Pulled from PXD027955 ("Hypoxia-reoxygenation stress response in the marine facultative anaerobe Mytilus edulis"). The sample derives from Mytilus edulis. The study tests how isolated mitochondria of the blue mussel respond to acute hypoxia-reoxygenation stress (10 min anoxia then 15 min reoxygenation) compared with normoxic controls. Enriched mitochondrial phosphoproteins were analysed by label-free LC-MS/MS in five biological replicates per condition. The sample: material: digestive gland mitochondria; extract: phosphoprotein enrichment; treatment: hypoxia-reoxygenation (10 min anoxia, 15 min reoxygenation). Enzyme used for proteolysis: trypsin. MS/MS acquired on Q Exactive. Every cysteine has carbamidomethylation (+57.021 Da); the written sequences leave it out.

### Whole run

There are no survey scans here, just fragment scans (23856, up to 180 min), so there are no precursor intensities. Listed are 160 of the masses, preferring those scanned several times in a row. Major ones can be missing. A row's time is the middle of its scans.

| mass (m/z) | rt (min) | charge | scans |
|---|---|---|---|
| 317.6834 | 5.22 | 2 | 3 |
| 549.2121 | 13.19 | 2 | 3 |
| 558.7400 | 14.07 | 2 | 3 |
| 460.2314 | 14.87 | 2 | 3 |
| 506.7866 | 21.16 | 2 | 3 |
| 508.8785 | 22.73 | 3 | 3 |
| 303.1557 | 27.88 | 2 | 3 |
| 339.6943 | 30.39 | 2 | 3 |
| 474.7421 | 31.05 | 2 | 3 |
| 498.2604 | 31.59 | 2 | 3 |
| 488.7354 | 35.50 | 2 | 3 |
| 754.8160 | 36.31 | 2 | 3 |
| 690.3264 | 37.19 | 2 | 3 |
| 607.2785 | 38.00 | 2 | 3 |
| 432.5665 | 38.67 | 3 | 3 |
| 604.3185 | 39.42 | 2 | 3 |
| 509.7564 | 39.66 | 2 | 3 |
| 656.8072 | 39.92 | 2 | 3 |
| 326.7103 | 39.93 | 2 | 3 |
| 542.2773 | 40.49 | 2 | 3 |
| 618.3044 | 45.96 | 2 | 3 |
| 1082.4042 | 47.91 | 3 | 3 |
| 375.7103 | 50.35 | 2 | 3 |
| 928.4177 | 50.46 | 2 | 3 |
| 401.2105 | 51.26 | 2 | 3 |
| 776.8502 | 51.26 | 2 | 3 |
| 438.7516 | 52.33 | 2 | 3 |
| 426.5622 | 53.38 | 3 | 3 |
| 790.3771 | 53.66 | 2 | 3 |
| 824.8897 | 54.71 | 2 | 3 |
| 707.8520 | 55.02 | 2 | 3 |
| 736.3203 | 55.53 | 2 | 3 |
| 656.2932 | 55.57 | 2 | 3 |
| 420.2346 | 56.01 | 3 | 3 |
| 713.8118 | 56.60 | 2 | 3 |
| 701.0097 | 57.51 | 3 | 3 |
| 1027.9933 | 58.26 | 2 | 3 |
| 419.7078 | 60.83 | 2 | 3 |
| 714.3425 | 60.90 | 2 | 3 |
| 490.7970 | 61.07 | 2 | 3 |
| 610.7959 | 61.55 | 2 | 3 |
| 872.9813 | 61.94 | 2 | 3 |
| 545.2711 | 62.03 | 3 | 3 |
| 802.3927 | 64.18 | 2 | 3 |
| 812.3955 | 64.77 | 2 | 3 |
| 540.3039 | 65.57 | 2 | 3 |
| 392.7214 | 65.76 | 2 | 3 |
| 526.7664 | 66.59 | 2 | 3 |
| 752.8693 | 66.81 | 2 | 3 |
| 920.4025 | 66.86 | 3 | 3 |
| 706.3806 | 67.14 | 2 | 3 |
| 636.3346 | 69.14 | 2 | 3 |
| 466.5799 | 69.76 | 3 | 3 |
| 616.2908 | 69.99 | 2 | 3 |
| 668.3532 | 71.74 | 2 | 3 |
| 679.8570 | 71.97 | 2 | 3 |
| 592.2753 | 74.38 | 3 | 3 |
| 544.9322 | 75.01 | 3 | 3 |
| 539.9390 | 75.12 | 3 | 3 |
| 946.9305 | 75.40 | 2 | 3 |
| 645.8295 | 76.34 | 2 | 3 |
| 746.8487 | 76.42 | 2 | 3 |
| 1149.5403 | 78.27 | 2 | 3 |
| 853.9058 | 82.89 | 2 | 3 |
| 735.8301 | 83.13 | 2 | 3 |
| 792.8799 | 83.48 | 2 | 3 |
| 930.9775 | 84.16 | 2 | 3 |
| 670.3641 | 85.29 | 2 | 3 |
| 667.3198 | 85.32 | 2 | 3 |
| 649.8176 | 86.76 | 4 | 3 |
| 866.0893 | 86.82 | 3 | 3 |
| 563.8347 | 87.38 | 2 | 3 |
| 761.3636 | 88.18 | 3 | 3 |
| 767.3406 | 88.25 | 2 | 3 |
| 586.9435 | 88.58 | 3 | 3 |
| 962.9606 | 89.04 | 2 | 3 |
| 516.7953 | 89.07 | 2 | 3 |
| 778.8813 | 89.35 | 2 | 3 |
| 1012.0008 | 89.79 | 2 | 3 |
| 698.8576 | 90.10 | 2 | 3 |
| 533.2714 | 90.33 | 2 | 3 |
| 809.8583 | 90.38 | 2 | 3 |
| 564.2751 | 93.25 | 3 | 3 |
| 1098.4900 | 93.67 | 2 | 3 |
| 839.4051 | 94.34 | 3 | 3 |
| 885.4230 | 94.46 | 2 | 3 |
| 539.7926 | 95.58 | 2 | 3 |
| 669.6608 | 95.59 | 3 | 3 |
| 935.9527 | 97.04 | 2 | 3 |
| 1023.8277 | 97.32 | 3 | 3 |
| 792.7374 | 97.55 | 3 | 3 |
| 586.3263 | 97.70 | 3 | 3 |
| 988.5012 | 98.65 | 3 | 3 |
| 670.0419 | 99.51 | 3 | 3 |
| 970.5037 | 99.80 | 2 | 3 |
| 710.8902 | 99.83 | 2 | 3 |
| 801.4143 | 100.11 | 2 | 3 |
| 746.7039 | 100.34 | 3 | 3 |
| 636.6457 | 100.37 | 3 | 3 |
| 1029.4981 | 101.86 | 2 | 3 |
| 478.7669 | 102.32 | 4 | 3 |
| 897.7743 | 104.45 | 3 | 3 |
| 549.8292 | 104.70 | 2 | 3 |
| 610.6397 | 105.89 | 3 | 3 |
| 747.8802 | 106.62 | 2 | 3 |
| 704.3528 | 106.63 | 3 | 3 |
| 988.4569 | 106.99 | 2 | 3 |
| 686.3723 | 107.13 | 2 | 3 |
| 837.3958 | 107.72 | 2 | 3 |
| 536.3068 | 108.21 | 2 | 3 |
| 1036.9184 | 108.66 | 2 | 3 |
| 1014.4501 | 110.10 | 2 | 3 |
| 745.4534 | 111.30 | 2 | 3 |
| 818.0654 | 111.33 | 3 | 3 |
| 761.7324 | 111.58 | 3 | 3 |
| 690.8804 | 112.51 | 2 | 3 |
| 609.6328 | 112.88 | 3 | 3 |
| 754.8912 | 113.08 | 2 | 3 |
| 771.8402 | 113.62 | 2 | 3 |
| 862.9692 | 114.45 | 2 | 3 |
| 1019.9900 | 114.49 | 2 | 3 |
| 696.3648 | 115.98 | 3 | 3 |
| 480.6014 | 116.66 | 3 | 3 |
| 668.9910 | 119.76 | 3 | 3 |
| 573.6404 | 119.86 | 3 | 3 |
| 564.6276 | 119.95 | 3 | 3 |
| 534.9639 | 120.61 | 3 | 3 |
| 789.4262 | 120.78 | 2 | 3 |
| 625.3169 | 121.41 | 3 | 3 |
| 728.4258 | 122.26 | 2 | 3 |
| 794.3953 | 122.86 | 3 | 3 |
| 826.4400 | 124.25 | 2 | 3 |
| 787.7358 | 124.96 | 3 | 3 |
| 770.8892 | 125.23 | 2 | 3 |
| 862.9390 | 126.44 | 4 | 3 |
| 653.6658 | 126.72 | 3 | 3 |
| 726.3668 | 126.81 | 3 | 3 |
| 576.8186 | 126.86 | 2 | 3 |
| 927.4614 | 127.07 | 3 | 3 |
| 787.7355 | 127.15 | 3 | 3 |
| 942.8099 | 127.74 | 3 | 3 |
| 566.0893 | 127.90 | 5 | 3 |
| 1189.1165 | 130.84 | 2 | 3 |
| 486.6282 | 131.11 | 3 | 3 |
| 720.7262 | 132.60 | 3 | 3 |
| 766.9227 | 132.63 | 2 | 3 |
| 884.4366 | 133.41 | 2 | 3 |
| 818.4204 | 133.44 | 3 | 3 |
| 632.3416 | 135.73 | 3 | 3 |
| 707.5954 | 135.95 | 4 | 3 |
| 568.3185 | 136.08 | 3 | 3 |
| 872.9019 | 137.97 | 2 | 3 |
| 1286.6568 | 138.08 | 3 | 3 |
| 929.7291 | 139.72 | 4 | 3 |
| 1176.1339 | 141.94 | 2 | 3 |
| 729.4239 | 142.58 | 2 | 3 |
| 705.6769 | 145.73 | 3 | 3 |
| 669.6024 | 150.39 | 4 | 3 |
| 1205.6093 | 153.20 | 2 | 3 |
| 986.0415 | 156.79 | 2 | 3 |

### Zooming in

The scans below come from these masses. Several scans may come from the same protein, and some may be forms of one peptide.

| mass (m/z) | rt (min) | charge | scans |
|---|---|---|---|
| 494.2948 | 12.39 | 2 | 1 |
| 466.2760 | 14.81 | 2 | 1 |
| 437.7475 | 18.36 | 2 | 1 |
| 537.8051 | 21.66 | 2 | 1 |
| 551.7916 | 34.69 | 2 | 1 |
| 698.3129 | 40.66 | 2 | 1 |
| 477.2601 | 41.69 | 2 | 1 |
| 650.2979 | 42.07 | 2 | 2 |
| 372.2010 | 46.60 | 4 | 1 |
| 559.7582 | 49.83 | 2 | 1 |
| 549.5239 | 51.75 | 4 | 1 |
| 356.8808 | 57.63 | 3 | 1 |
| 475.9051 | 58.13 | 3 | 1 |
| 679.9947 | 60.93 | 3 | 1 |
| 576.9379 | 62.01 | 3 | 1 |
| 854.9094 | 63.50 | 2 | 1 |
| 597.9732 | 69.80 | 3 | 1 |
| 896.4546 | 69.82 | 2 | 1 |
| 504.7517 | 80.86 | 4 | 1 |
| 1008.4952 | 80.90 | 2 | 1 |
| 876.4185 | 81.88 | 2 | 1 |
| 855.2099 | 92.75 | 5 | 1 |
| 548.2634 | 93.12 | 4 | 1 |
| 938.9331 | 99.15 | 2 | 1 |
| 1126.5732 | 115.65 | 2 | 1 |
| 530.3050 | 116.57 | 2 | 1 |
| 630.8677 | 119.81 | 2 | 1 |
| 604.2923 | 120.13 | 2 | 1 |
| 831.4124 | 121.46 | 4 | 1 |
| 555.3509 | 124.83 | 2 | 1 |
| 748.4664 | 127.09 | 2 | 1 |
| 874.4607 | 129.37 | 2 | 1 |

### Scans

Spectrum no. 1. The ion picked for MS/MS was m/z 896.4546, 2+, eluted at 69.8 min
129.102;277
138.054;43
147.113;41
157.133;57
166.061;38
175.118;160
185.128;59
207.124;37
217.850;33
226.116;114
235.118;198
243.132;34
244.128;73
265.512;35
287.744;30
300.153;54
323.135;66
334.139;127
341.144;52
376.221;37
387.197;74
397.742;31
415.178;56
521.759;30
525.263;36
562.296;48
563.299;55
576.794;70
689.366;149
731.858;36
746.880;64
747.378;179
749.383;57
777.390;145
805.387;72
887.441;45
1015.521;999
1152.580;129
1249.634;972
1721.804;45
Plausible peptides:
1. ALDDKPHPISMSLPDR (99%)
Matched peaks: 157.13 [a(2)] | 175.12 [y(1)] | 185.13 [b(2)] | 207.12 [int(PH-CO)] | 235.12 [int(PH)] | 244.13 [int(DK)] | 300.15 [b(3)] | 387.20 [y(3)] | 415.18 [b(4)] | 525.26 [b(5)-H2O] | 576.79 [y(10)++] | 689.37 [y(12)++] | 746.88 [y(13)++] | 777.39 [b(7)] | 805.39 [y(7)] | 887.44 [parent-H2O++] | 1015.52 [y(9)] | 1152.58 [y(10)] | 1249.63 [y(11)]

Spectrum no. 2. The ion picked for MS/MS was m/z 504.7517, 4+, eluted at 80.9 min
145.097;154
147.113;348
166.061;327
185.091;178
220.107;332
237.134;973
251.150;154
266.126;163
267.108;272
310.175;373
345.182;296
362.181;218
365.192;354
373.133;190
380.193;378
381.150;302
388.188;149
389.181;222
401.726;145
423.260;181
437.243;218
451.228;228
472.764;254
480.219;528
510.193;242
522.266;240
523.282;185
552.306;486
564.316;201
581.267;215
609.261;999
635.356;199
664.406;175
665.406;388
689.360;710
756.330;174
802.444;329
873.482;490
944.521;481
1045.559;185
Plausible peptides:
1. VHQDEFNTTAALHELYK (99%)
Matched peaks: 147.11 [y(1)] | 237.13 [b(2)] | 251.15 [int(LH)] | 266.13 [int(HQ)] | 267.11 [int(HE)] | 310.18 [y(2)] | 345.18 [y(5)++] | 362.18 [int(LHE-H2O)] | 365.19 [b(3)] | 373.13 [int(QDE)] | 380.19 [int(LHE)] | 381.15 [int(HQD)] | 401.73 [y(6)++] | 423.26 [y(3)] | 437.24 [y(7)++] | 451.23 [int(ALHE)] | 472.76 [y(8)++] | 480.22 [b(4)] | 510.19 [int(HQDE)] | 523.28 [y(9)++] | 552.31 [y(4)] | 581.27 [a(5)] | 609.26 [b(5)] | 689.36 [y(5)] | 756.33 [b(6)] | 802.44 [y(6)] | 873.48 [y(7)] | 944.52 [y(8)] | 1045.56 [y(9)]

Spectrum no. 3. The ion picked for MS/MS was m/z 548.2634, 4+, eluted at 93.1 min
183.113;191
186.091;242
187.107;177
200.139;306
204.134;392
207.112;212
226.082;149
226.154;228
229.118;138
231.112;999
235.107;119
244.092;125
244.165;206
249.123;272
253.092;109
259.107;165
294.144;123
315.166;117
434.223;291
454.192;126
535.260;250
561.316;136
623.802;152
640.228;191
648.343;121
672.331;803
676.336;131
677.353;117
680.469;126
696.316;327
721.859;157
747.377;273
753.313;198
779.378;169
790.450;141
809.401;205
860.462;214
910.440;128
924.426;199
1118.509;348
Plausible peptides:
1. EFENIDVPKGHDLFDTEGK (99%)
Matched peaks: 187.11 [y(2)-NH3] | 204.13 [y(2)] | 226.08 [int(EN-H2O)] | 226.15 [int(PK)] | 229.12 [int(ID)] | 244.09 [int(EN)] | 249.12 [a(2)] | 253.09 [int(HD)] | 259.11 [b(2)-H2O] | 315.17 [y(3)-H2O] | 434.22 [y(4)] | 535.26 [int(PKGHD)] | 623.80 [y(11)++] | 648.34 [int(PKGHDL)] | 672.33 [y(12)++] | 696.32 [y(6)] | 721.86 [y(13)++] | 779.38 [y(14)++] | 809.40 [y(7)] | 924.43 [y(8)] | 1118.51 [y(10)]

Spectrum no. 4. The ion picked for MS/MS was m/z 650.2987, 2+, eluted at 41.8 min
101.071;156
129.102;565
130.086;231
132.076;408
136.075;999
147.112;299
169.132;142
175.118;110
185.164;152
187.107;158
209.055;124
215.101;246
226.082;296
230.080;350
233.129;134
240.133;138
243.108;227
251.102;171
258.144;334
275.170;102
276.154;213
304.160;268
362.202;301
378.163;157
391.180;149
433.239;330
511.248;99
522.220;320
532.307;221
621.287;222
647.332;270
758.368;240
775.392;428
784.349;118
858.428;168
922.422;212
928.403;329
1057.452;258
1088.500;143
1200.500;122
Plausible peptides:
1. VDYM[Oxidation]QDVASQK (99%)
Matched peaks: 101.07 [Imm-Q] | 129.10 [y(1)-H2O] | 130.09 [y(1)-NH3] | 136.08 [Imm-Y] | 147.11 [y(1)] | 187.11 [a(2)] | 215.10 [b(2)] | 258.14 [y(2)-NH3] | 275.17 [y(2)] | 362.20 [y(3)] | 378.16 [b(3)] | 433.24 [y(4)] | 532.31 [y(5)] | 647.33 [y(6)] | 758.37 [y(7)-NH3] | 775.39 [y(7)] | 858.43 [y(8)-CH4SO] | 922.42 [y(8)] | 1200.50 [y(10)]
Apparently also in the isolation window: NQEGSYVMDEK (2+, m/z 650.28): 243.11 [b(2)] | 276.15 [y(2)] | 391.18 [y(3)] | 522.22 [y(4)] | 621.29 [y(5)] | 784.35 [y(6)] | 928.40 [y(8)] | 1057.45 [y(9)]

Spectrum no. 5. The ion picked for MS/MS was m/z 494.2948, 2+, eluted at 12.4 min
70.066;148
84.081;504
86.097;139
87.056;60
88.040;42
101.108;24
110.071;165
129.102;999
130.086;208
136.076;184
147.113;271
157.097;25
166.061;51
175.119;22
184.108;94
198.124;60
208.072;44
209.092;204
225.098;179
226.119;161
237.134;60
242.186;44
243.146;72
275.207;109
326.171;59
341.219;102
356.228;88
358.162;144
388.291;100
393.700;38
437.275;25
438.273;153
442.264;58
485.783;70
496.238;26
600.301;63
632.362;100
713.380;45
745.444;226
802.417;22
Plausible peptides:
1. NKIEDIKK (99%)
Matched peaks: 84.08 [Imm-K-NH3] | 86.10 [Imm-L/I] | 87.06 [a(1)] | 88.04 [Imm-D] | 101.11 [Imm-K] | 129.10 [y(1)-H2O] | 130.09 [y(1)-NH3] | 147.11 [y(1)] | 226.12 [b(2)-NH3] | 243.15 [b(2)] | 275.21 [y(2)] | 356.23 [b(3)] | 358.16 [int(IED)] | 388.29 [y(3)] | 437.28 [y(7)++] | 485.78 [parent-NH3++] | 600.30 [b(5)] | 632.36 [y(5)] | 713.38 [b(6)] | 745.44 [y(6)]

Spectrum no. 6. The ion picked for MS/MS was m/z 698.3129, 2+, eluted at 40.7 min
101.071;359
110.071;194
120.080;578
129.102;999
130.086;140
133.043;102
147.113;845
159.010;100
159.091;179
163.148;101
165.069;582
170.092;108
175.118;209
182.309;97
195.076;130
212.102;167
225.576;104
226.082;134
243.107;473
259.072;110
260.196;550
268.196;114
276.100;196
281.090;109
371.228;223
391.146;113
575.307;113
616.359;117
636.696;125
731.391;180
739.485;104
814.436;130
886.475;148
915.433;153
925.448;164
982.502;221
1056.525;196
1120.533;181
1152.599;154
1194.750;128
Plausible peptides:
1. M[Oxidation]QNQM[Oxidation]DNLELK (99%)
Matched peaks: 101.07 [Imm-Q] | 129.10 [y(1)-H2O] | 130.09 [y(1)-NH3] | 147.11 [y(1)] | 212.10 [b(2)-CH4SO] | 259.07 [b(2)-NH3] | 260.20 [y(2)] | 276.10 [b(2)] | 371.23 [y(3)-H2O] | 616.36 [y(5)] | 731.39 [y(6)] | 1056.53 [y(9)-CH4SO] | 1120.53 [y(9)]

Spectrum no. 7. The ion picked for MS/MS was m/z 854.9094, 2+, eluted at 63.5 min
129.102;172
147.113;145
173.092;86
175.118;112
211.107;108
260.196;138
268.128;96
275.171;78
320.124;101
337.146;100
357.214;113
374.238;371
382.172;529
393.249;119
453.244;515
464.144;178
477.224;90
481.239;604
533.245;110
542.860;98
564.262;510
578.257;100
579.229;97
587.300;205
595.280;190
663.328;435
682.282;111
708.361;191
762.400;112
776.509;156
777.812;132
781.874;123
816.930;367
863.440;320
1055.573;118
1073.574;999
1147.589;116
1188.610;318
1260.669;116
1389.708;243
Plausible peptides:
1. ATM[Oxidation]SNDPITVVSSDGAK (99%)
Matched peaks: 129.10 [y(1)-H2O] | 147.11 [y(1)] | 173.09 [b(2)] | 275.17 [y(3)] | 320.12 [b(3)] | 464.14 [int(M[Oxidation]SND)] | 477.22 [y(5)] | 564.26 [y(6)] | 663.33 [y(7)] | 762.40 [y(8)] | 863.44 [y(9)] | 1055.57 [y(11)-H2O] | 1073.57 [y(11)] | 1188.61 [y(12)]

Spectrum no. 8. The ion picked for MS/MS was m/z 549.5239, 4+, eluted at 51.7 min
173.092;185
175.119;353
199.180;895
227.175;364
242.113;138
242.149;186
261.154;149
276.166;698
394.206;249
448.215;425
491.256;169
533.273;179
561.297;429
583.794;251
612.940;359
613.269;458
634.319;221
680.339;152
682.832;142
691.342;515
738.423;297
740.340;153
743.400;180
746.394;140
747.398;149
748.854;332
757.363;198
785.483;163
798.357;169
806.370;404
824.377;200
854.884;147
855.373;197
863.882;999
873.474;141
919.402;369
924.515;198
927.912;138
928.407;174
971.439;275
Plausible peptides:
1. LILQDDDNTTKQEGEYRR isolated at M+1 (99%)
Matched peaks: 175.12 [y(1)] | 199.18 [a(2)] | 227.18 [b(2)] | 242.15 [int(LQ)] | 533.27 [y(8)++] | 583.79 [y(9)++] | 634.32 [y(10)++] | 680.34 [y(5)] | 682.83 [y(11)-NH3++] | 691.34 [y(11)++] | 740.34 [y(12)-NH3++] | 748.85 [y(12)++] | 806.37 [y(13)++] | 854.88 [y(14)-H2O++] | 855.37 [y(14)-NH3++] | 863.88 [y(14)++] | 919.40 [y(15)-NH3++] | 927.91 [y(15)++] | 928.41 [y(15)++ iso1]

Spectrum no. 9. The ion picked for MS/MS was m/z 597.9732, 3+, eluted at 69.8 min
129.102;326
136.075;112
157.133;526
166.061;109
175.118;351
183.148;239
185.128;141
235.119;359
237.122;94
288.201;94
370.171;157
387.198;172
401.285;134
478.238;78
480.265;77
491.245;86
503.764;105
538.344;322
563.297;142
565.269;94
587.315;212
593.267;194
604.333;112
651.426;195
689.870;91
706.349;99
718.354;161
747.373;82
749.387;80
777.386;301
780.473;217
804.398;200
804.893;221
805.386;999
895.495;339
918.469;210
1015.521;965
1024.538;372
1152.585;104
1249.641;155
The same neutral mass as scan 1, at another charge and at about the same time. Recurring here: scan 1's b(2), b(7), y(1), y(3), y(7), y(9), y(10) and y(11).
Plausible peptides:
1. ALDDKPHPISMSLPDR (99%)
Matched peaks: 157.13 [a(2)] | 175.12 [y(1)] | 185.13 [b(2)] | 235.12 [int(PH)] | 370.17 [y(3)-NH3] | 387.20 [y(3)] | 478.24 [int(DKPH)] | 587.32 [y(5)] | 718.35 [y(6)] | 749.39 [a(7)] | 777.39 [b(7)] | 804.40 [y(14)++] | 804.89 [y(14)++ iso1] | 805.39 [y(7)] | 918.47 [y(8)] | 1015.52 [y(9)] | 1152.59 [y(10)] | 1249.64 [y(11)]

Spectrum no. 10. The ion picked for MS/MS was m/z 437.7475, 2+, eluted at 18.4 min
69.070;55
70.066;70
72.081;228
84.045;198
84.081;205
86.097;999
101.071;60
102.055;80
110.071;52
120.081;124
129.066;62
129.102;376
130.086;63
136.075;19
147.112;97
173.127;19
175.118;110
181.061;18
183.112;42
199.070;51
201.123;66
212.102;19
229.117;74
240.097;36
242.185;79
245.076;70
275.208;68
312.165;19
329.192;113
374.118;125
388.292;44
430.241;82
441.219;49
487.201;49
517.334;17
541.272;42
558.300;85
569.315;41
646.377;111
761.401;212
Plausible peptides:
1. IDEELKK (99%)
Matched peaks: 84.05 [Imm-E-H2O] | 84.08 [Imm-K-NH3] | 86.10 [Imm-L/I] | 102.06 [Imm-E] | 129.10 [y(1)-H2O] | 130.09 [y(1)-NH3] | 147.11 [y(1)] | 201.12 [a(2)] | 229.12 [b(2)] | 242.19 [int(LK)] | 245.08 [int(DE)] | 275.21 [y(2)] | 374.12 [int(DEE)] | 388.29 [y(3)] | 487.20 [b(4)] | 517.33 [y(4)] | 646.38 [y(5)] | 761.40 [y(6)]

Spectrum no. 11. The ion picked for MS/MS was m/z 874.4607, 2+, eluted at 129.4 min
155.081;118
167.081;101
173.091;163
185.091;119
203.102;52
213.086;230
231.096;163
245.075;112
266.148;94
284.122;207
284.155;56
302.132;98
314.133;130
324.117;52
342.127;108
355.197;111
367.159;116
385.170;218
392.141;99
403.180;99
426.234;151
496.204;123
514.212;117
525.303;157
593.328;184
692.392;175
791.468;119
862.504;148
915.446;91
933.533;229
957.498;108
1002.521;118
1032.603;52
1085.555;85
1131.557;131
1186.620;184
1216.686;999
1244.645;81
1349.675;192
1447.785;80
Plausible peptides:
1. ATETEPSVAAVVFDAIK (99%)
Matched peaks: 155.08 [b(2)-H2O] | 167.08 [int(PS-H2O)] | 173.09 [b(2)] | 185.09 [int(PS)] | 203.10 [int(TE-CO)] | 213.09 [int(TE-H2O)] | 231.10 [int(TE)] | 284.12 [b(3)-H2O] | 302.13 [b(3)] | 314.13 [int(EPS)] | 355.20 [int(PSVA)] | 385.17 [b(4)-H2O] | 403.18 [b(4)] | 426.23 [int(PSVAA)] | 514.21 [b(5)-H2O] | 525.30 [int(PSVAAV)] | 593.33 [y(5)] | 692.39 [y(6)] | 791.47 [y(7)] | 862.50 [y(8)] | 933.53 [y(9)] | 1032.60 [y(10)] | 1216.69 [y(12)]

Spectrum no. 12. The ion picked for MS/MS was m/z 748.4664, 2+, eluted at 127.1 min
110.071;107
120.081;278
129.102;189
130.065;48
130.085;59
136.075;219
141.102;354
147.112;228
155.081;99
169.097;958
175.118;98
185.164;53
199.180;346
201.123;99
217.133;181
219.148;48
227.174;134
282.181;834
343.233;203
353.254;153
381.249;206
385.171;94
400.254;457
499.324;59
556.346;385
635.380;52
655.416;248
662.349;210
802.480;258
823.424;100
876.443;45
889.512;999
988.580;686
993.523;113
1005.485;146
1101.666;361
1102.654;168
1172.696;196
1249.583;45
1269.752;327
Plausible peptides:
1. ILPALVSFVGVGPVK (99%)
Matched peaks: 120.08 [Imm-F] | 129.10 [y(1)-H2O] | 130.09 [y(1)-NH3] | 141.10 [int(PA-CO)] | 147.11 [y(1)] | 155.08 [int(GP)] | 169.10 [int(PA)] | 199.18 [a(2)] | 227.17 [b(2)] | 282.18 [int(LPA)] | 343.23 [y(3)] | 381.25 [int(PALV)] | 400.25 [y(4)] | 499.32 [y(5)] | 556.35 [y(6)] | 635.38 [y(13)++] | 655.42 [y(7)] | 802.48 [y(8)] | 889.51 [y(9)] | 988.58 [y(10)] | 1101.67 [y(11)] | 1172.70 [y(12)] | 1269.75 [y(13)]

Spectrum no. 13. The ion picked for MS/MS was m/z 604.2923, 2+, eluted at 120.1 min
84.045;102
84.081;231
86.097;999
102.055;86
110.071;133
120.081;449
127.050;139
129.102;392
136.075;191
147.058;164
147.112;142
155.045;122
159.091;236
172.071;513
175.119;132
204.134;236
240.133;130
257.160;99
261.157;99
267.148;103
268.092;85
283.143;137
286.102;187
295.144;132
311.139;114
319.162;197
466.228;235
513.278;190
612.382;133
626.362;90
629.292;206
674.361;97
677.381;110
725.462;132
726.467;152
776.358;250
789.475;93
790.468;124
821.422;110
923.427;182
Plausible peptides:
1. GNIFFYFDGK (99%)
Matched peaks: 84.08 [Imm-K-NH3] | 86.10 [Imm-L/I] | 120.08 [Imm-F] | 129.10 [y(1)-H2O] | 136.08 [Imm-Y] | 147.11 [y(1)] | 155.05 [b(2)-NH3] | 172.07 [b(2)] | 204.13 [y(2)] | 257.16 [a(3)] | 261.16 [int(IF)] | 267.15 [b(3)-H2O] | 283.14 [int(FY-CO)] | 295.14 [int(FF)] | 311.14 [int(FY)] | 319.16 [y(3)] | 466.23 [y(4)] | 629.29 [y(5)] | 776.36 [y(6)] | 923.43 [y(7)]

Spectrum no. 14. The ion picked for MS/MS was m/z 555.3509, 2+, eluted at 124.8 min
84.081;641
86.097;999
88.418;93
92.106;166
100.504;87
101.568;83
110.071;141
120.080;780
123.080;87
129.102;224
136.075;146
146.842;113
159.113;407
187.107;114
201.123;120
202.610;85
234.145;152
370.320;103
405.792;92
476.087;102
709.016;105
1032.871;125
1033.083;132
Plausible peptides: unassigned

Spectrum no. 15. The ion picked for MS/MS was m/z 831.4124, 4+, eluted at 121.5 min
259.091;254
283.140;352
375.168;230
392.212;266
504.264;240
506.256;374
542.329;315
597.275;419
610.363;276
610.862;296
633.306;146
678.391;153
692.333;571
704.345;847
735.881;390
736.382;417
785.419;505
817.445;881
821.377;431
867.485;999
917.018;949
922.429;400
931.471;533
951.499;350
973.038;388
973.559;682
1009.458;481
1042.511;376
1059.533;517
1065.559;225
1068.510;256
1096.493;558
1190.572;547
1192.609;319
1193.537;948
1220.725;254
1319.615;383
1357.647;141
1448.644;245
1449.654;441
Plausible peptides:
1. NAPFSSRPIKDDVDLVLFDPSSTEWNSGTK (90%)
Matched peaks: 283.14 [b(3)] | 392.21 [y(4)] | 506.26 [y(5)] | 597.28 [y(11)++] | 692.33 [y(6)] | 821.38 [y(7)] | 922.43 [y(8)] | 1009.46 [y(9)] | 1065.56 [b(19)++] | 1096.49 [y(10)] | 1192.61 [b(22)-NH3++] | 1193.54 [y(11)]

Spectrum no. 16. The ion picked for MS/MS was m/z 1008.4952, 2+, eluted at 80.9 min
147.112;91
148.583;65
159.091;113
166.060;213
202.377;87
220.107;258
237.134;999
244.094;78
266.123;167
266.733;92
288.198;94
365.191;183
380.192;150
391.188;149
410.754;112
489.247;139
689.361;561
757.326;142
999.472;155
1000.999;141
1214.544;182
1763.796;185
Same neutral mass as scan 2, in a different charge state and at about the same time. The peaks in common include scan 2's b(2), b(3), y(1) and y(5).
Plausible peptides:
1. VHQDEFNTTAALHELYK (90%)
Matched peaks: 147.11 [y(1)] | 237.13 [b(2)] | 244.09 [int(QD)] | 266.12 [int(HQ)] | 365.19 [b(3)] | 380.19 [int(LHE)] | 689.36 [y(5)] | 999.47 [parent-H2O++] | 1214.54 [b(11)]

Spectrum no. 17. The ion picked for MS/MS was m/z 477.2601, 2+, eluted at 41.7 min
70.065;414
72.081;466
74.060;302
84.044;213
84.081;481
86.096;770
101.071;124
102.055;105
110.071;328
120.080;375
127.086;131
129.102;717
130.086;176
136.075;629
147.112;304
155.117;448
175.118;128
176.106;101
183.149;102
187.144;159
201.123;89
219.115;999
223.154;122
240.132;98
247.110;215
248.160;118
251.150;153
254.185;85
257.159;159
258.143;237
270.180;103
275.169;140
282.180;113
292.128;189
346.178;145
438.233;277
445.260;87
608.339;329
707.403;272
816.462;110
Plausible peptides:
1. M[Oxidation]VVGIYQK (99%)
Matched peaks: 72.08 [Imm-V] | 84.04 [Imm-Q-NH3] | 84.08 [Imm-K-NH3] | 86.10 [Imm-L/I] | 101.07 [Imm-Q] | 129.10 [y(1)-H2O] | 130.09 [y(1)-NH3] | 136.08 [Imm-Y] | 147.11 [y(1)] | 219.12 [a(2)] | 247.11 [b(2)] | 257.16 [y(2)-H2O] | 258.14 [y(2)-NH3] | 270.18 [int(VGI)] | 275.17 [y(2)] | 282.18 [b(3)-CH4SO] | 292.13 [int(YQ)] | 346.18 [b(3)] | 438.23 [y(3)] | 445.26 [parent-CH4SO++] | 608.34 [y(5)] | 707.40 [y(6)]

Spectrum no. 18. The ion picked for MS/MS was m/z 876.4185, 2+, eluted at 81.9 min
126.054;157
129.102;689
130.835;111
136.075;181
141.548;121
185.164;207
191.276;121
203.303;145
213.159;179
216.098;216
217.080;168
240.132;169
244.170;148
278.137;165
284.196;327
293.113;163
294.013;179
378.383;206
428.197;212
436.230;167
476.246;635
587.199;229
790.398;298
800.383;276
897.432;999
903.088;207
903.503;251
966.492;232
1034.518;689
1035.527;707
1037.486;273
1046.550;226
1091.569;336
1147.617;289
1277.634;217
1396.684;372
Plausible peptides:
1. DTSGNEIMINSISNQK isolated at M+1 (90%)
Matched peaks: 129.10 [y(1)-H2O] | 217.08 [b(2)] | 476.25 [y(4)] | 587.20 [b(6)-NH3] | 790.40 [y(7)] | 903.50 [y(8)] | 1034.52 [y(9)] | 1035.53 [y(9) iso1] | 1147.62 [y(10)]

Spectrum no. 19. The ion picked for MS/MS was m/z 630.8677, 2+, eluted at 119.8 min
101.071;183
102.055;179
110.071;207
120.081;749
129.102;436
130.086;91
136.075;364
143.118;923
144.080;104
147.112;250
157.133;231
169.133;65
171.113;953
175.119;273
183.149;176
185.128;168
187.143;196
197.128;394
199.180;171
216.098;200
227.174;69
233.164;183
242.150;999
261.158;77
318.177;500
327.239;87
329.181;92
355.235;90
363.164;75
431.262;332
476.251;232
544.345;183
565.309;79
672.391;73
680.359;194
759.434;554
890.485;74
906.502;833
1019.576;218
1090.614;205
Plausible peptides:
1. GLALFSQLIGNK (99%)
Matched peaks: 101.07 [Imm-Q] | 120.08 [Imm-F] | 129.10 [y(1)-H2O] | 130.09 [y(1)-NH3] | 143.12 [a(2)] | 147.11 [y(1)] | 157.13 [int(LA-CO)] | 171.11 [b(2)] | 185.13 [int(LA)] | 199.18 [int(LI-CO)] | 216.10 [int(SQ)] | 227.17 [int(LI)] | 242.15 [b(3)] | 261.16 [y(2)] | 318.18 [y(3)] | 327.24 [a(4)] | 329.18 [int(SQL)] | 355.24 [b(4)] | 363.16 [int(FSQ)] | 431.26 [y(4)] | 476.25 [int(LFSQ)] | 544.35 [y(5)] | 759.43 [y(7)] | 906.50 [y(8)] | 1019.58 [y(9)] | 1090.61 [y(10)]

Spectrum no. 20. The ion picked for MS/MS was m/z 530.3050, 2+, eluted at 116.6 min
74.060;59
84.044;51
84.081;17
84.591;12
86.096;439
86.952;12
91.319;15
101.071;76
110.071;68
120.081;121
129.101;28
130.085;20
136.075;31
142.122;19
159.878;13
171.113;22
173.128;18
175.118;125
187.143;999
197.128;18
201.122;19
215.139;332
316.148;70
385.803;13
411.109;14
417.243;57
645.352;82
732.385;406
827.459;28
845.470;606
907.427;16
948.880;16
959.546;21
Plausible peptides:
1. TLLSDLIER (99%)
Matched peaks: 74.06 [a(1)] | 84.04 [Imm-E-H2O] | 86.10 [Imm-L/I] | 173.13 [int(LS-CO)] | 175.12 [y(1)] | 187.14 [a(2)] | 197.13 [b(2)-H2O] | 201.12 [int(LS)] | 215.14 [b(2)] | 316.15 [int(LSD)] | 417.24 [y(3)] | 645.35 [y(5)] | 732.39 [y(6)] | 827.46 [y(7)-H2O] | 845.47 [y(7)]

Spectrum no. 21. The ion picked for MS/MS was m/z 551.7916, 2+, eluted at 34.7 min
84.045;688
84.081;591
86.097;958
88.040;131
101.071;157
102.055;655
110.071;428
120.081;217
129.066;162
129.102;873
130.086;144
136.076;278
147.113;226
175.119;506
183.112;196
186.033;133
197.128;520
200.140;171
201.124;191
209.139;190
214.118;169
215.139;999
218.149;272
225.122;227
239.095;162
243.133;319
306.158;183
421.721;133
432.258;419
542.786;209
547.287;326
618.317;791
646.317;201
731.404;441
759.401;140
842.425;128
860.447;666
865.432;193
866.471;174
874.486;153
Plausible peptides:
1. EIELADKER (99%)
Matched peaks: 84.05 [Imm-E-H2O] | 84.08 [Imm-K-NH3] | 86.10 [Imm-L/I] | 88.04 [Imm-D] | 102.06 [a(1)] | 175.12 [y(1)] | 215.14 [a(2)] | 225.12 [b(2)-H2O] | 243.13 [b(2)] | 421.72 [y(7)-H2O++] | 432.26 [y(3)] | 542.79 [parent-H2O++] | 547.29 [y(4)] | 618.32 [y(5)] | 731.40 [y(6)] | 842.43 [y(7)-H2O] | 860.45 [y(7)]

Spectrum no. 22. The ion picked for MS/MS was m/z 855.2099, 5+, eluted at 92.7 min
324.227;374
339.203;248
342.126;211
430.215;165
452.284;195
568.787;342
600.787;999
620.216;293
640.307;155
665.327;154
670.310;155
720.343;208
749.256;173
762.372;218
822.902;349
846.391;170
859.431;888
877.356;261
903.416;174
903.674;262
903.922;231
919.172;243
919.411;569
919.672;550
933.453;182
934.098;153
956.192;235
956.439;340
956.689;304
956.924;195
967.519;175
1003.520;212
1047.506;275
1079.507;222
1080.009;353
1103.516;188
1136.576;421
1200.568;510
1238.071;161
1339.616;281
Plausible peptides:
1. GAPIIFPDEYDEKPNDANKPLIM[Oxidation]DDEKPPM[Oxidation]PPPEYTR (60%)
Matched peaks: 324.23 [int(PII)] | 339.20 [b(4)] | 342.13 [int(PDE)] | 430.22 [y(7)++] | 452.28 [b(5)] | 568.79 [y(10)-CH4SO++] | 600.79 [y(10)++] | 620.22 [int(PDEYD)] | 640.31 [int(PNDANK)] | 665.33 [y(5)] | 720.34 [y(12)-H2O++] | 749.26 [int(PDEYDE)] | 762.37 [y(6)] | 859.43 [y(7)] | 1047.51 [y(18)-CH4SO++] | 1079.51 [y(18)++] | 1080.01 [y(18)++ iso1] | 1103.52 [y(9)] | 1136.58 [y(10)-CH4SO] | 1200.57 [y(10)]

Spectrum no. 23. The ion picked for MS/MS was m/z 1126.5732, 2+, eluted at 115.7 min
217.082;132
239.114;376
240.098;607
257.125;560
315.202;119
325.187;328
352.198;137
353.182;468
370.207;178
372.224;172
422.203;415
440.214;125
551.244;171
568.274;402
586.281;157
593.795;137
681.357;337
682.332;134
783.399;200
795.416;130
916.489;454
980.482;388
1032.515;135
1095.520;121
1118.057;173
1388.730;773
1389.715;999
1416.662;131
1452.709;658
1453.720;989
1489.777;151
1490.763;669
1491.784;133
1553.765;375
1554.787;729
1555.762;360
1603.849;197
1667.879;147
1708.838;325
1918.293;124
Plausible peptides:
1. QQISEITPFIDGQLM[Oxidation]YGPAK (90%)
Matched peaks: 217.08 [int(SE)] | 239.11 [b(2)-H2O] | 240.10 [b(2)-NH3] | 257.13 [b(2)] | 315.20 [y(3)] | 352.20 [b(3)-H2O] | 353.18 [b(3)-NH3] | 370.21 [b(3)] | 372.22 [y(4)] | 440.21 [b(4)-NH3] | 568.27 [b(5)-H2O] | 586.28 [b(5)] | 681.36 [b(6)-H2O] | 682.33 [y(6)] | 783.40 [b(7)-NH3] | 795.42 [y(7)] | 916.49 [y(9)-CH4SO] | 980.48 [y(9)] | 1095.52 [y(10)] | 1118.06 [parent-NH3++] | 1452.71 [y(13)] | 1453.72 [y(13) iso1] | 1489.78 [y(14)-CH4SO] | 1553.77 [y(14)]

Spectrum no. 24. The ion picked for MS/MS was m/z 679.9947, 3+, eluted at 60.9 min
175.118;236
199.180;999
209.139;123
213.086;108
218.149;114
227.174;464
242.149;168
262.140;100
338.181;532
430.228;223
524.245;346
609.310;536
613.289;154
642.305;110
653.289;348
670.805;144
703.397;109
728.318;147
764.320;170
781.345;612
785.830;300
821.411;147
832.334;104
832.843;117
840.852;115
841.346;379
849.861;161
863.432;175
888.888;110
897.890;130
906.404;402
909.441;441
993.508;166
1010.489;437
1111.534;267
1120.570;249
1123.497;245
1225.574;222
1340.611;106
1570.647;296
Plausible peptides:
1. LILQDDDNTTKQEGEYR (99%)
Matched peaks: 175.12 [y(1)] | 199.18 [a(2)] | 227.17 [b(2)] | 242.15 [int(LQ)] | 338.18 [y(2)] | 524.25 [y(4)] | 613.29 [y(10)++] | 653.29 [y(5)] | 670.81 [y(11)++] | 728.32 [y(12)++] | 764.32 [y(6)-NH3] | 781.35 [y(6)] | 785.83 [y(13)++] | 840.85 [y(14)-H2O++] | 841.35 [y(14)-NH3++] | 849.86 [y(14)++] | 897.89 [y(15)-NH3++] | 906.40 [y(15)++] | 909.44 [y(7)] | 1010.49 [y(8)] | 1111.53 [y(9)] | 1225.57 [y(10)] | 1340.61 [y(11)] | 1570.65 [y(13)]

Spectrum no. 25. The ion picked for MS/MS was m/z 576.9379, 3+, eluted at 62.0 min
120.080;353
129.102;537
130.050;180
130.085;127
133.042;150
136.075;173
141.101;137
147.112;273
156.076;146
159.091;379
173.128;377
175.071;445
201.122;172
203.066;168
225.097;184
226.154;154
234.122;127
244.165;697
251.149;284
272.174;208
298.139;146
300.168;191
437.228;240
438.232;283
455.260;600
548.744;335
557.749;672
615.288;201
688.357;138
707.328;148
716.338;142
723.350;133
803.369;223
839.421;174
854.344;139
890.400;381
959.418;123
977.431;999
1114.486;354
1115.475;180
Plausible peptides:
1. DSIWLHSSSTCPNPK (99%)
Matched peaks: 129.10 [y(1)-H2O] | 130.09 [y(1)-NH3] | 133.04 [Imm-C(cam)] | 147.11 [y(1)] | 159.09 [Imm-W] | 173.13 [int(SI-CO)] | 175.07 [a(2)] | 201.12 [int(SI)] | 203.07 [b(2)] | 225.10 [int(HS)] | 226.15 [y(2)-H2O] | 244.17 [y(2)] | 251.15 [int(LH)] | 272.17 [int(IW-CO)] | 298.14 [b(3)-H2O] | 300.17 [int(IW)] | 437.23 [int(WLH)] | 438.23 [y(4)-NH3] | 455.26 [y(4)] | 548.74 [y(10)-H2O++] | 557.75 [y(10)++] | 615.29 [y(5)] | 707.33 [y(12)++] | 716.34 [y(6)] | 803.37 [y(7)] | 890.40 [y(8)] | 959.42 [y(9)-H2O] | 977.43 [y(9)] | 1114.49 [y(10)]

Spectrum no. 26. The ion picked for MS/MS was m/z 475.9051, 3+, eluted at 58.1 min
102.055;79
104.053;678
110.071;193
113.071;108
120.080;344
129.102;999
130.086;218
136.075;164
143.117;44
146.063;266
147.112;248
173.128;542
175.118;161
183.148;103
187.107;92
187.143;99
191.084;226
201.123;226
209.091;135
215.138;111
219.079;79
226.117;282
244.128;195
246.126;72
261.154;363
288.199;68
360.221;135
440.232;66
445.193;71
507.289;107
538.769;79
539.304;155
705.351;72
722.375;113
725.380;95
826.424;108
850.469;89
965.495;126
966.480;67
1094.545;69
Plausible peptides:
1. MSLEDKNTFVNK (99%)
Matched peaks: 102.06 [Imm-E] | 104.05 [Imm-M] | 120.08 [Imm-F] | 129.10 [y(1)-H2O] | 130.09 [y(1)-NH3] | 147.11 [y(1)] | 173.13 [int(SL-CO)] | 191.08 [a(2)] | 201.12 [int(SL)] | 219.08 [b(2)] | 244.13 [y(2)-NH3] | 261.15 [y(2)] | 360.22 [y(3)] | 445.19 [int(SLED)] | 507.29 [y(4)] | 538.77 [y(9)-H2O++] | 705.35 [y(6)-NH3] | 722.38 [y(6)] | 850.47 [y(7)] | 965.50 [y(8)] | 1094.55 [y(9)]

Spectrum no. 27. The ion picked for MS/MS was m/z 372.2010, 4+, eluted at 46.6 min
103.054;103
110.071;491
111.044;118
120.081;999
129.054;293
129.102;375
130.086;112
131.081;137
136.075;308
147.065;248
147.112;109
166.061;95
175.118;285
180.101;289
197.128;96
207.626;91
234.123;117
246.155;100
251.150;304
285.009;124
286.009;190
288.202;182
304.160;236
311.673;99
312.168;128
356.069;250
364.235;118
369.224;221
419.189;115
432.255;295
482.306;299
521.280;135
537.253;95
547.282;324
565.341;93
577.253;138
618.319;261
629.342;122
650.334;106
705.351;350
Plausible peptides:
1. ILHVNGFSADERK (98%)
Matched peaks: 110.07 [Imm-H] | 120.08 [Imm-F] | 129.10 [y(1)-H2O] | 130.09 [y(1)-NH3] | 147.11 [y(1)] | 207.63 [y(3)-H2O++] | 364.24 [b(3)] | 432.26 [y(3)] | 547.28 [y(4)] | 618.32 [y(5)] | 705.35 [y(6)]

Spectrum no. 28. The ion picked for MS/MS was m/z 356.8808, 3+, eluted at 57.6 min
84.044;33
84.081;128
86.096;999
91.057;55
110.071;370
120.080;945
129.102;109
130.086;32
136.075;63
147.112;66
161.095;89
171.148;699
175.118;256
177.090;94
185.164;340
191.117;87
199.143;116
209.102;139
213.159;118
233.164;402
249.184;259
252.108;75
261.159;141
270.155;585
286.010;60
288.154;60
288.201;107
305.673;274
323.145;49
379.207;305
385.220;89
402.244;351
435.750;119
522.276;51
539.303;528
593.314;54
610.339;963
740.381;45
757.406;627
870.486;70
Plausible peptides:
1. VVLFAHNLR (99%)
Matched peaks: 86.10 [Imm-L/I] | 110.07 [Imm-H] | 120.08 [Imm-F] | 171.15 [a(2)] | 175.12 [y(1)] | 185.16 [int(VL-CO)] | 199.14 [b(2)] | 209.10 [int(AH)] | 213.16 [int(VL)] | 233.16 [int(LF-CO)] | 252.11 [int(HN)] | 261.16 [int(LF)] | 270.16 [y(4)++] | 288.20 [y(2)] | 305.67 [y(5)++] | 323.15 [int(AHN)] | 379.21 [y(6)++] | 385.22 [y(3)-NH3] | 402.24 [y(3)] | 435.75 [y(7)++] | 522.28 [y(4)-NH3] | 539.30 [y(4)] | 593.31 [y(5)-NH3] | 610.34 [y(5)] | 740.38 [y(6)-NH3] | 757.41 [y(6)] | 870.49 [y(7)]

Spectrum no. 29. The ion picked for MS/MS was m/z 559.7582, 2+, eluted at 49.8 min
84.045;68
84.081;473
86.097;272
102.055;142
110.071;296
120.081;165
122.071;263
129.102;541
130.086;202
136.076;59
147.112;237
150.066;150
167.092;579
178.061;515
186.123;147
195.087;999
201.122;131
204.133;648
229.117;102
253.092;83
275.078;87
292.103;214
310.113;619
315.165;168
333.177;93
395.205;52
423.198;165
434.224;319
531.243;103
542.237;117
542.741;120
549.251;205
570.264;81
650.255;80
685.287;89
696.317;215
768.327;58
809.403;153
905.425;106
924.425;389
Relative to scan 3, this peptide measures about 1071.52 Da lighter. The peaks in common include scan 3's y(2), y(4), y(6), y(7) and y(8).
Plausible peptides:
1. GHDLFDTEGK (99%)
Matched peaks: 84.05 [Imm-E-H2O] | 84.08 [Imm-K-NH3] | 86.10 [Imm-L/I] | 102.06 [Imm-E] | 110.07 [Imm-H] | 120.08 [Imm-F] | 129.10 [y(1)-H2O] | 130.09 [y(1)-NH3] | 147.11 [y(1)] | 167.09 [a(2)] | 186.12 [y(2)-H2O] | 195.09 [b(2)] | 201.12 [int(DL-CO)] | 204.13 [y(2)] | 229.12 [int(DL)] | 253.09 [int(HD)] | 292.10 [b(3)-H2O] | 310.11 [b(3)] | 315.17 [y(3)-H2O] | 333.18 [y(3)] | 395.21 [a(4)] | 423.20 [b(4)] | 434.22 [y(4)] | 531.24 [y(9)++] | 549.25 [y(5)] | 570.26 [b(5)] | 685.29 [b(6)] | 696.32 [y(6)] | 768.33 [b(7)-H2O] | 809.40 [y(7)] | 924.43 [y(8)]

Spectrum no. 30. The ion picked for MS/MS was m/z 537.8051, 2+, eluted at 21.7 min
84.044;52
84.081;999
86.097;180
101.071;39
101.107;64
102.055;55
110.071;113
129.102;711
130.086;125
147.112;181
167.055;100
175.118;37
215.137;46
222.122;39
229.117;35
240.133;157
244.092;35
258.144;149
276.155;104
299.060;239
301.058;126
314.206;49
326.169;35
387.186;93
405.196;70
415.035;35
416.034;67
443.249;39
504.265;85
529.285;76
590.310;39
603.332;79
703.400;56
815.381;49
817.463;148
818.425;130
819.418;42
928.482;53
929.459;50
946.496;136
Plausible peptides:
1. KETIVVEEK (99%)
Matched peaks: 84.04 [Imm-E-H2O] | 84.08 [Imm-K-NH3] | 86.10 [Imm-L/I] | 101.11 [a(1)] | 102.06 [Imm-E] | 129.10 [y(1)-H2O] | 130.09 [y(1)-NH3] | 147.11 [y(1)] | 240.13 [b(2)-H2O] | 258.14 [b(2)] | 276.16 [y(2)] | 314.21 [int(TIV)] | 387.19 [y(3)-H2O] | 405.20 [y(3)] | 443.25 [int(ETIV)] | 504.27 [y(4)] | 529.29 [parent-NH3++] | 603.33 [y(5)] | 817.46 [y(7)]
Apparently also in the isolation window: KQDLSENIK (2+, m/z 537.79): 590.31 [y(5)] | 703.40 [y(6)] | 815.38 [b(7)] | 818.43 [y(7)]

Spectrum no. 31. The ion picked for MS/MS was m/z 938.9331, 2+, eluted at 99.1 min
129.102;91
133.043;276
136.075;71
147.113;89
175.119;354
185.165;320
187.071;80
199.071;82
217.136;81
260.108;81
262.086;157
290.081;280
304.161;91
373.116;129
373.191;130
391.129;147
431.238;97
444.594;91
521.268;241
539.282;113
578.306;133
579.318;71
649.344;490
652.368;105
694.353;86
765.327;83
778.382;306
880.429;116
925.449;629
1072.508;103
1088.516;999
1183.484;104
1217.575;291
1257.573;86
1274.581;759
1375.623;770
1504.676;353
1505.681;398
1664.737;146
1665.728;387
Plausible peptides:
1. IVCETGEYFEAFQQR (99%)
Matched peaks: 133.04 [Imm-C(cam)] | 136.08 [Imm-Y] | 175.12 [y(1)] | 185.17 [a(2)] | 187.07 [int(GE)] | 260.11 [int(VC)] | 262.09 [int(CE-CO)] | 290.08 [int(CE)] | 373.12 [int(CET-H2O)] | 373.19 [b(3)] | 391.13 [int(CET)] | 431.24 [y(3)] | 578.31 [y(4)] | 649.34 [y(5)] | 778.38 [y(6)] | 925.45 [y(7)] | 1088.52 [y(8)] | 1217.58 [y(9)] | 1274.58 [y(10)] | 1375.62 [y(11)] | 1504.68 [y(12)] | 1505.68 [y(12) iso1]

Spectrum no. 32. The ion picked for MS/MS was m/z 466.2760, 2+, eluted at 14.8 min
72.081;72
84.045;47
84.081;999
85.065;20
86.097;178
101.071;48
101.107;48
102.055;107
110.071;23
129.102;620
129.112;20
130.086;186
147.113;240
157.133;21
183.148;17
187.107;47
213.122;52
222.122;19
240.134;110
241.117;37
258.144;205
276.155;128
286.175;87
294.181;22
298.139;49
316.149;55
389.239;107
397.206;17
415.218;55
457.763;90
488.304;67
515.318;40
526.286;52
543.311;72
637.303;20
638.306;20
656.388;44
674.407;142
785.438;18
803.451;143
Plausible peptides:
1. KESVVIEK (99%)
Matched peaks: 72.08 [Imm-V] | 84.05 [Imm-E-H2O] | 84.08 [Imm-K-NH3] | 86.10 [Imm-L/I] | 101.11 [a(1)] | 102.06 [Imm-E] | 129.10 [y(1)-H2O] | 130.09 [y(1)-NH3] | 147.11 [y(1)] | 187.11 [int(SV)] | 240.13 [b(2)-H2O] | 241.12 [b(2)-NH3] | 258.14 [b(2)] | 276.16 [y(2)] | 286.18 [int(SVV)] | 298.14 [int(ESV-H2O)] | 316.15 [int(ESV)] | 389.24 [y(3)] | 415.22 [int(ESVV)] | 457.76 [parent-NH3++] | 488.30 [y(4)] | 515.32 [a(5)] | 526.29 [b(5)-NH3] | 543.31 [b(5)] | 674.41 [y(6)] | 785.44 [b(7)] | 803.45 [y(7)]

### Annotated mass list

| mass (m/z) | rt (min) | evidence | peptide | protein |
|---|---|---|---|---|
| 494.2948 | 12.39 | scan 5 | NKIEDIKK | Guanine nucleotide-binding protein G(s) subunit alpha (A0A8S3PWI3) |
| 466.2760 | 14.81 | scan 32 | KESVVIEK | SLK (A0A8S3U181) |
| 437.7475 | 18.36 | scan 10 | IDEELKK | Guanine nucleotide-binding protein G(s) subunit alpha (A0A8S3PWI3) |
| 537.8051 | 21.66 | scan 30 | KETIVVEEK | SLK (A0A8S3U181) |
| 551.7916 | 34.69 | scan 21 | EIELADKER | SLK (A0A8S3U181) |
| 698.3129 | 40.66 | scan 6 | M[Oxidation]QNQM[Oxidation]DNLELK | PLXNA (A0A8S3PQ76) |
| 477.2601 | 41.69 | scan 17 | M[Oxidation]VVGIYQK | DUOX (A0A8S3TSJ0) |
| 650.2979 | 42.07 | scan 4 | VDYM[Oxidation]QDVASQK | Guanine nucleotide-binding protein G(s) subunit alpha (A0A8S3PWI3) |
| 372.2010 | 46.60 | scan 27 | ILHVNGFSADERK | Guanine nucleotide-binding protein G(s) subunit alpha (A0A8S3PWI3) |
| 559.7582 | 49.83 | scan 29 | GHDLFDTEGK | DUOX (A0A8S3TSJ0) |
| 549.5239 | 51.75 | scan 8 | LILQDDDNTTKQEGEYRR isolated at M+1 | PLXNA (A0A8S3PQ76) |
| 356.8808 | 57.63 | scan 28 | VVLFAHNLR | PLXNA (A0A8S3PQ76) |
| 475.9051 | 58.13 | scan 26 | MSLEDKNTFVNK | Dystroglycan 1 (A0A8S3T149) |
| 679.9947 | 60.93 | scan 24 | LILQDDDNTTKQEGEYR | PLXNA (A0A8S3PQ76) |
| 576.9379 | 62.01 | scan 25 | DSIWLHSSSTCPNPK | PLXNA (A0A8S3PQ76) |
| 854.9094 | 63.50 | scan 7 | ATM[Oxidation]SNDPITVVSSDGAK | protein-tyrosine-phosphatase (A0A8S3SAQ4) |
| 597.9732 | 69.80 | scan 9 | ALDDKPHPISMSLPDR | DUOX (A0A8S3TSJ0) |
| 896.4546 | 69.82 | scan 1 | ALDDKPHPISMSLPDR | DUOX (A0A8S3TSJ0) |
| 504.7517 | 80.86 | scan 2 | VHQDEFNTTAALHELYK | PLXNA (A0A8S3PQ76) |
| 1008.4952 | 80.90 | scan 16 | VHQDEFNTTAALHELYK | PLXNA (A0A8S3PQ76) |
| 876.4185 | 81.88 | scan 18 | DTSGNEIMINSISNQK isolated at M+1 | SLK (A0A8S3U181) |
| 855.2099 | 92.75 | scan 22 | GAPIIFPDEYDEKPNDANKPLIM[Oxidation]DDEKPPM[Oxidation]PPPEYTR (uncertain) | Dystroglycan 1 (A0A8S3T149), if the peptide is right |
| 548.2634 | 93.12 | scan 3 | EFENIDVPKGHDLFDTEGK | DUOX (A0A8S3TSJ0) |
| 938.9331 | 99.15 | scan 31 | IVCETGEYFEAFQQR | PLXNA (A0A8S3PQ76) |
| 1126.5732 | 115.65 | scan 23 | QQISEITPFIDGQLM[Oxidation]YGPAK | DUOX (A0A8S3TSJ0) |
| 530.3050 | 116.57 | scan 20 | TLLSDLIER | PLXNA (A0A8S3PQ76) |
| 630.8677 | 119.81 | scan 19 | GLALFSQLIGNK | PLXNA (A0A8S3PQ76) |
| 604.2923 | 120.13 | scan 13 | GNIFFYFDGK | Uncharacterized protein (A0A8S3UQH6) |
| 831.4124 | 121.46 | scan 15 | NAPFSSRPIKDDVDLVLFDPSSTEWNSGTK | PLXNA (A0A8S3PQ76) |
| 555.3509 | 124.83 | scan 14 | unlabelled | - |
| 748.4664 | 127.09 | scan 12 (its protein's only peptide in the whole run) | ILPALVSFVGVGPVK | Protein jagunal (A0A8S3RRK7) (rests on one peptide) |
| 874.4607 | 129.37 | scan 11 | ATETEPSVAAVVFDAIK | SLK (A0A8S3U181) |

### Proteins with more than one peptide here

- Scans 1, 3, 9, 17, 23 and 29: 5 peptides of DUOX (MEDL_49122, A0A8S3TSJ0). These scans cover residues 118-136, 161-180, 196-211 and 297-304 of its 329 residues.
- Scans 2, 6, 8, 15, 16, 19, 20, 24, 25, 28 and 31: 10 peptides of PLXNA (MEDL_1020, A0A8S3PQ76). These scans cover residues 293-301, 413-427, 482-496, 855-865, 935-946, 991-999, 1122-1151, 1154-1171 and 1435-1451 of its 1513 residues.
- Scans 4, 5, 10 and 27: 4 peptides of Guanine nucleotide-binding protein G(s) subunit alpha (MEDL_2526, A0A8S3PWI3). These scans cover residues 27-33, 63-83 and 114-124 of its 193 residues.
- Scans 11, 18, 21, 30 and 32: 5 peptides of SLK (MEDL_49682, A0A8S3U181). These scans cover residues 382-389, 426-434, 550-566, 717-732 and 958-966 of its 1788 residues.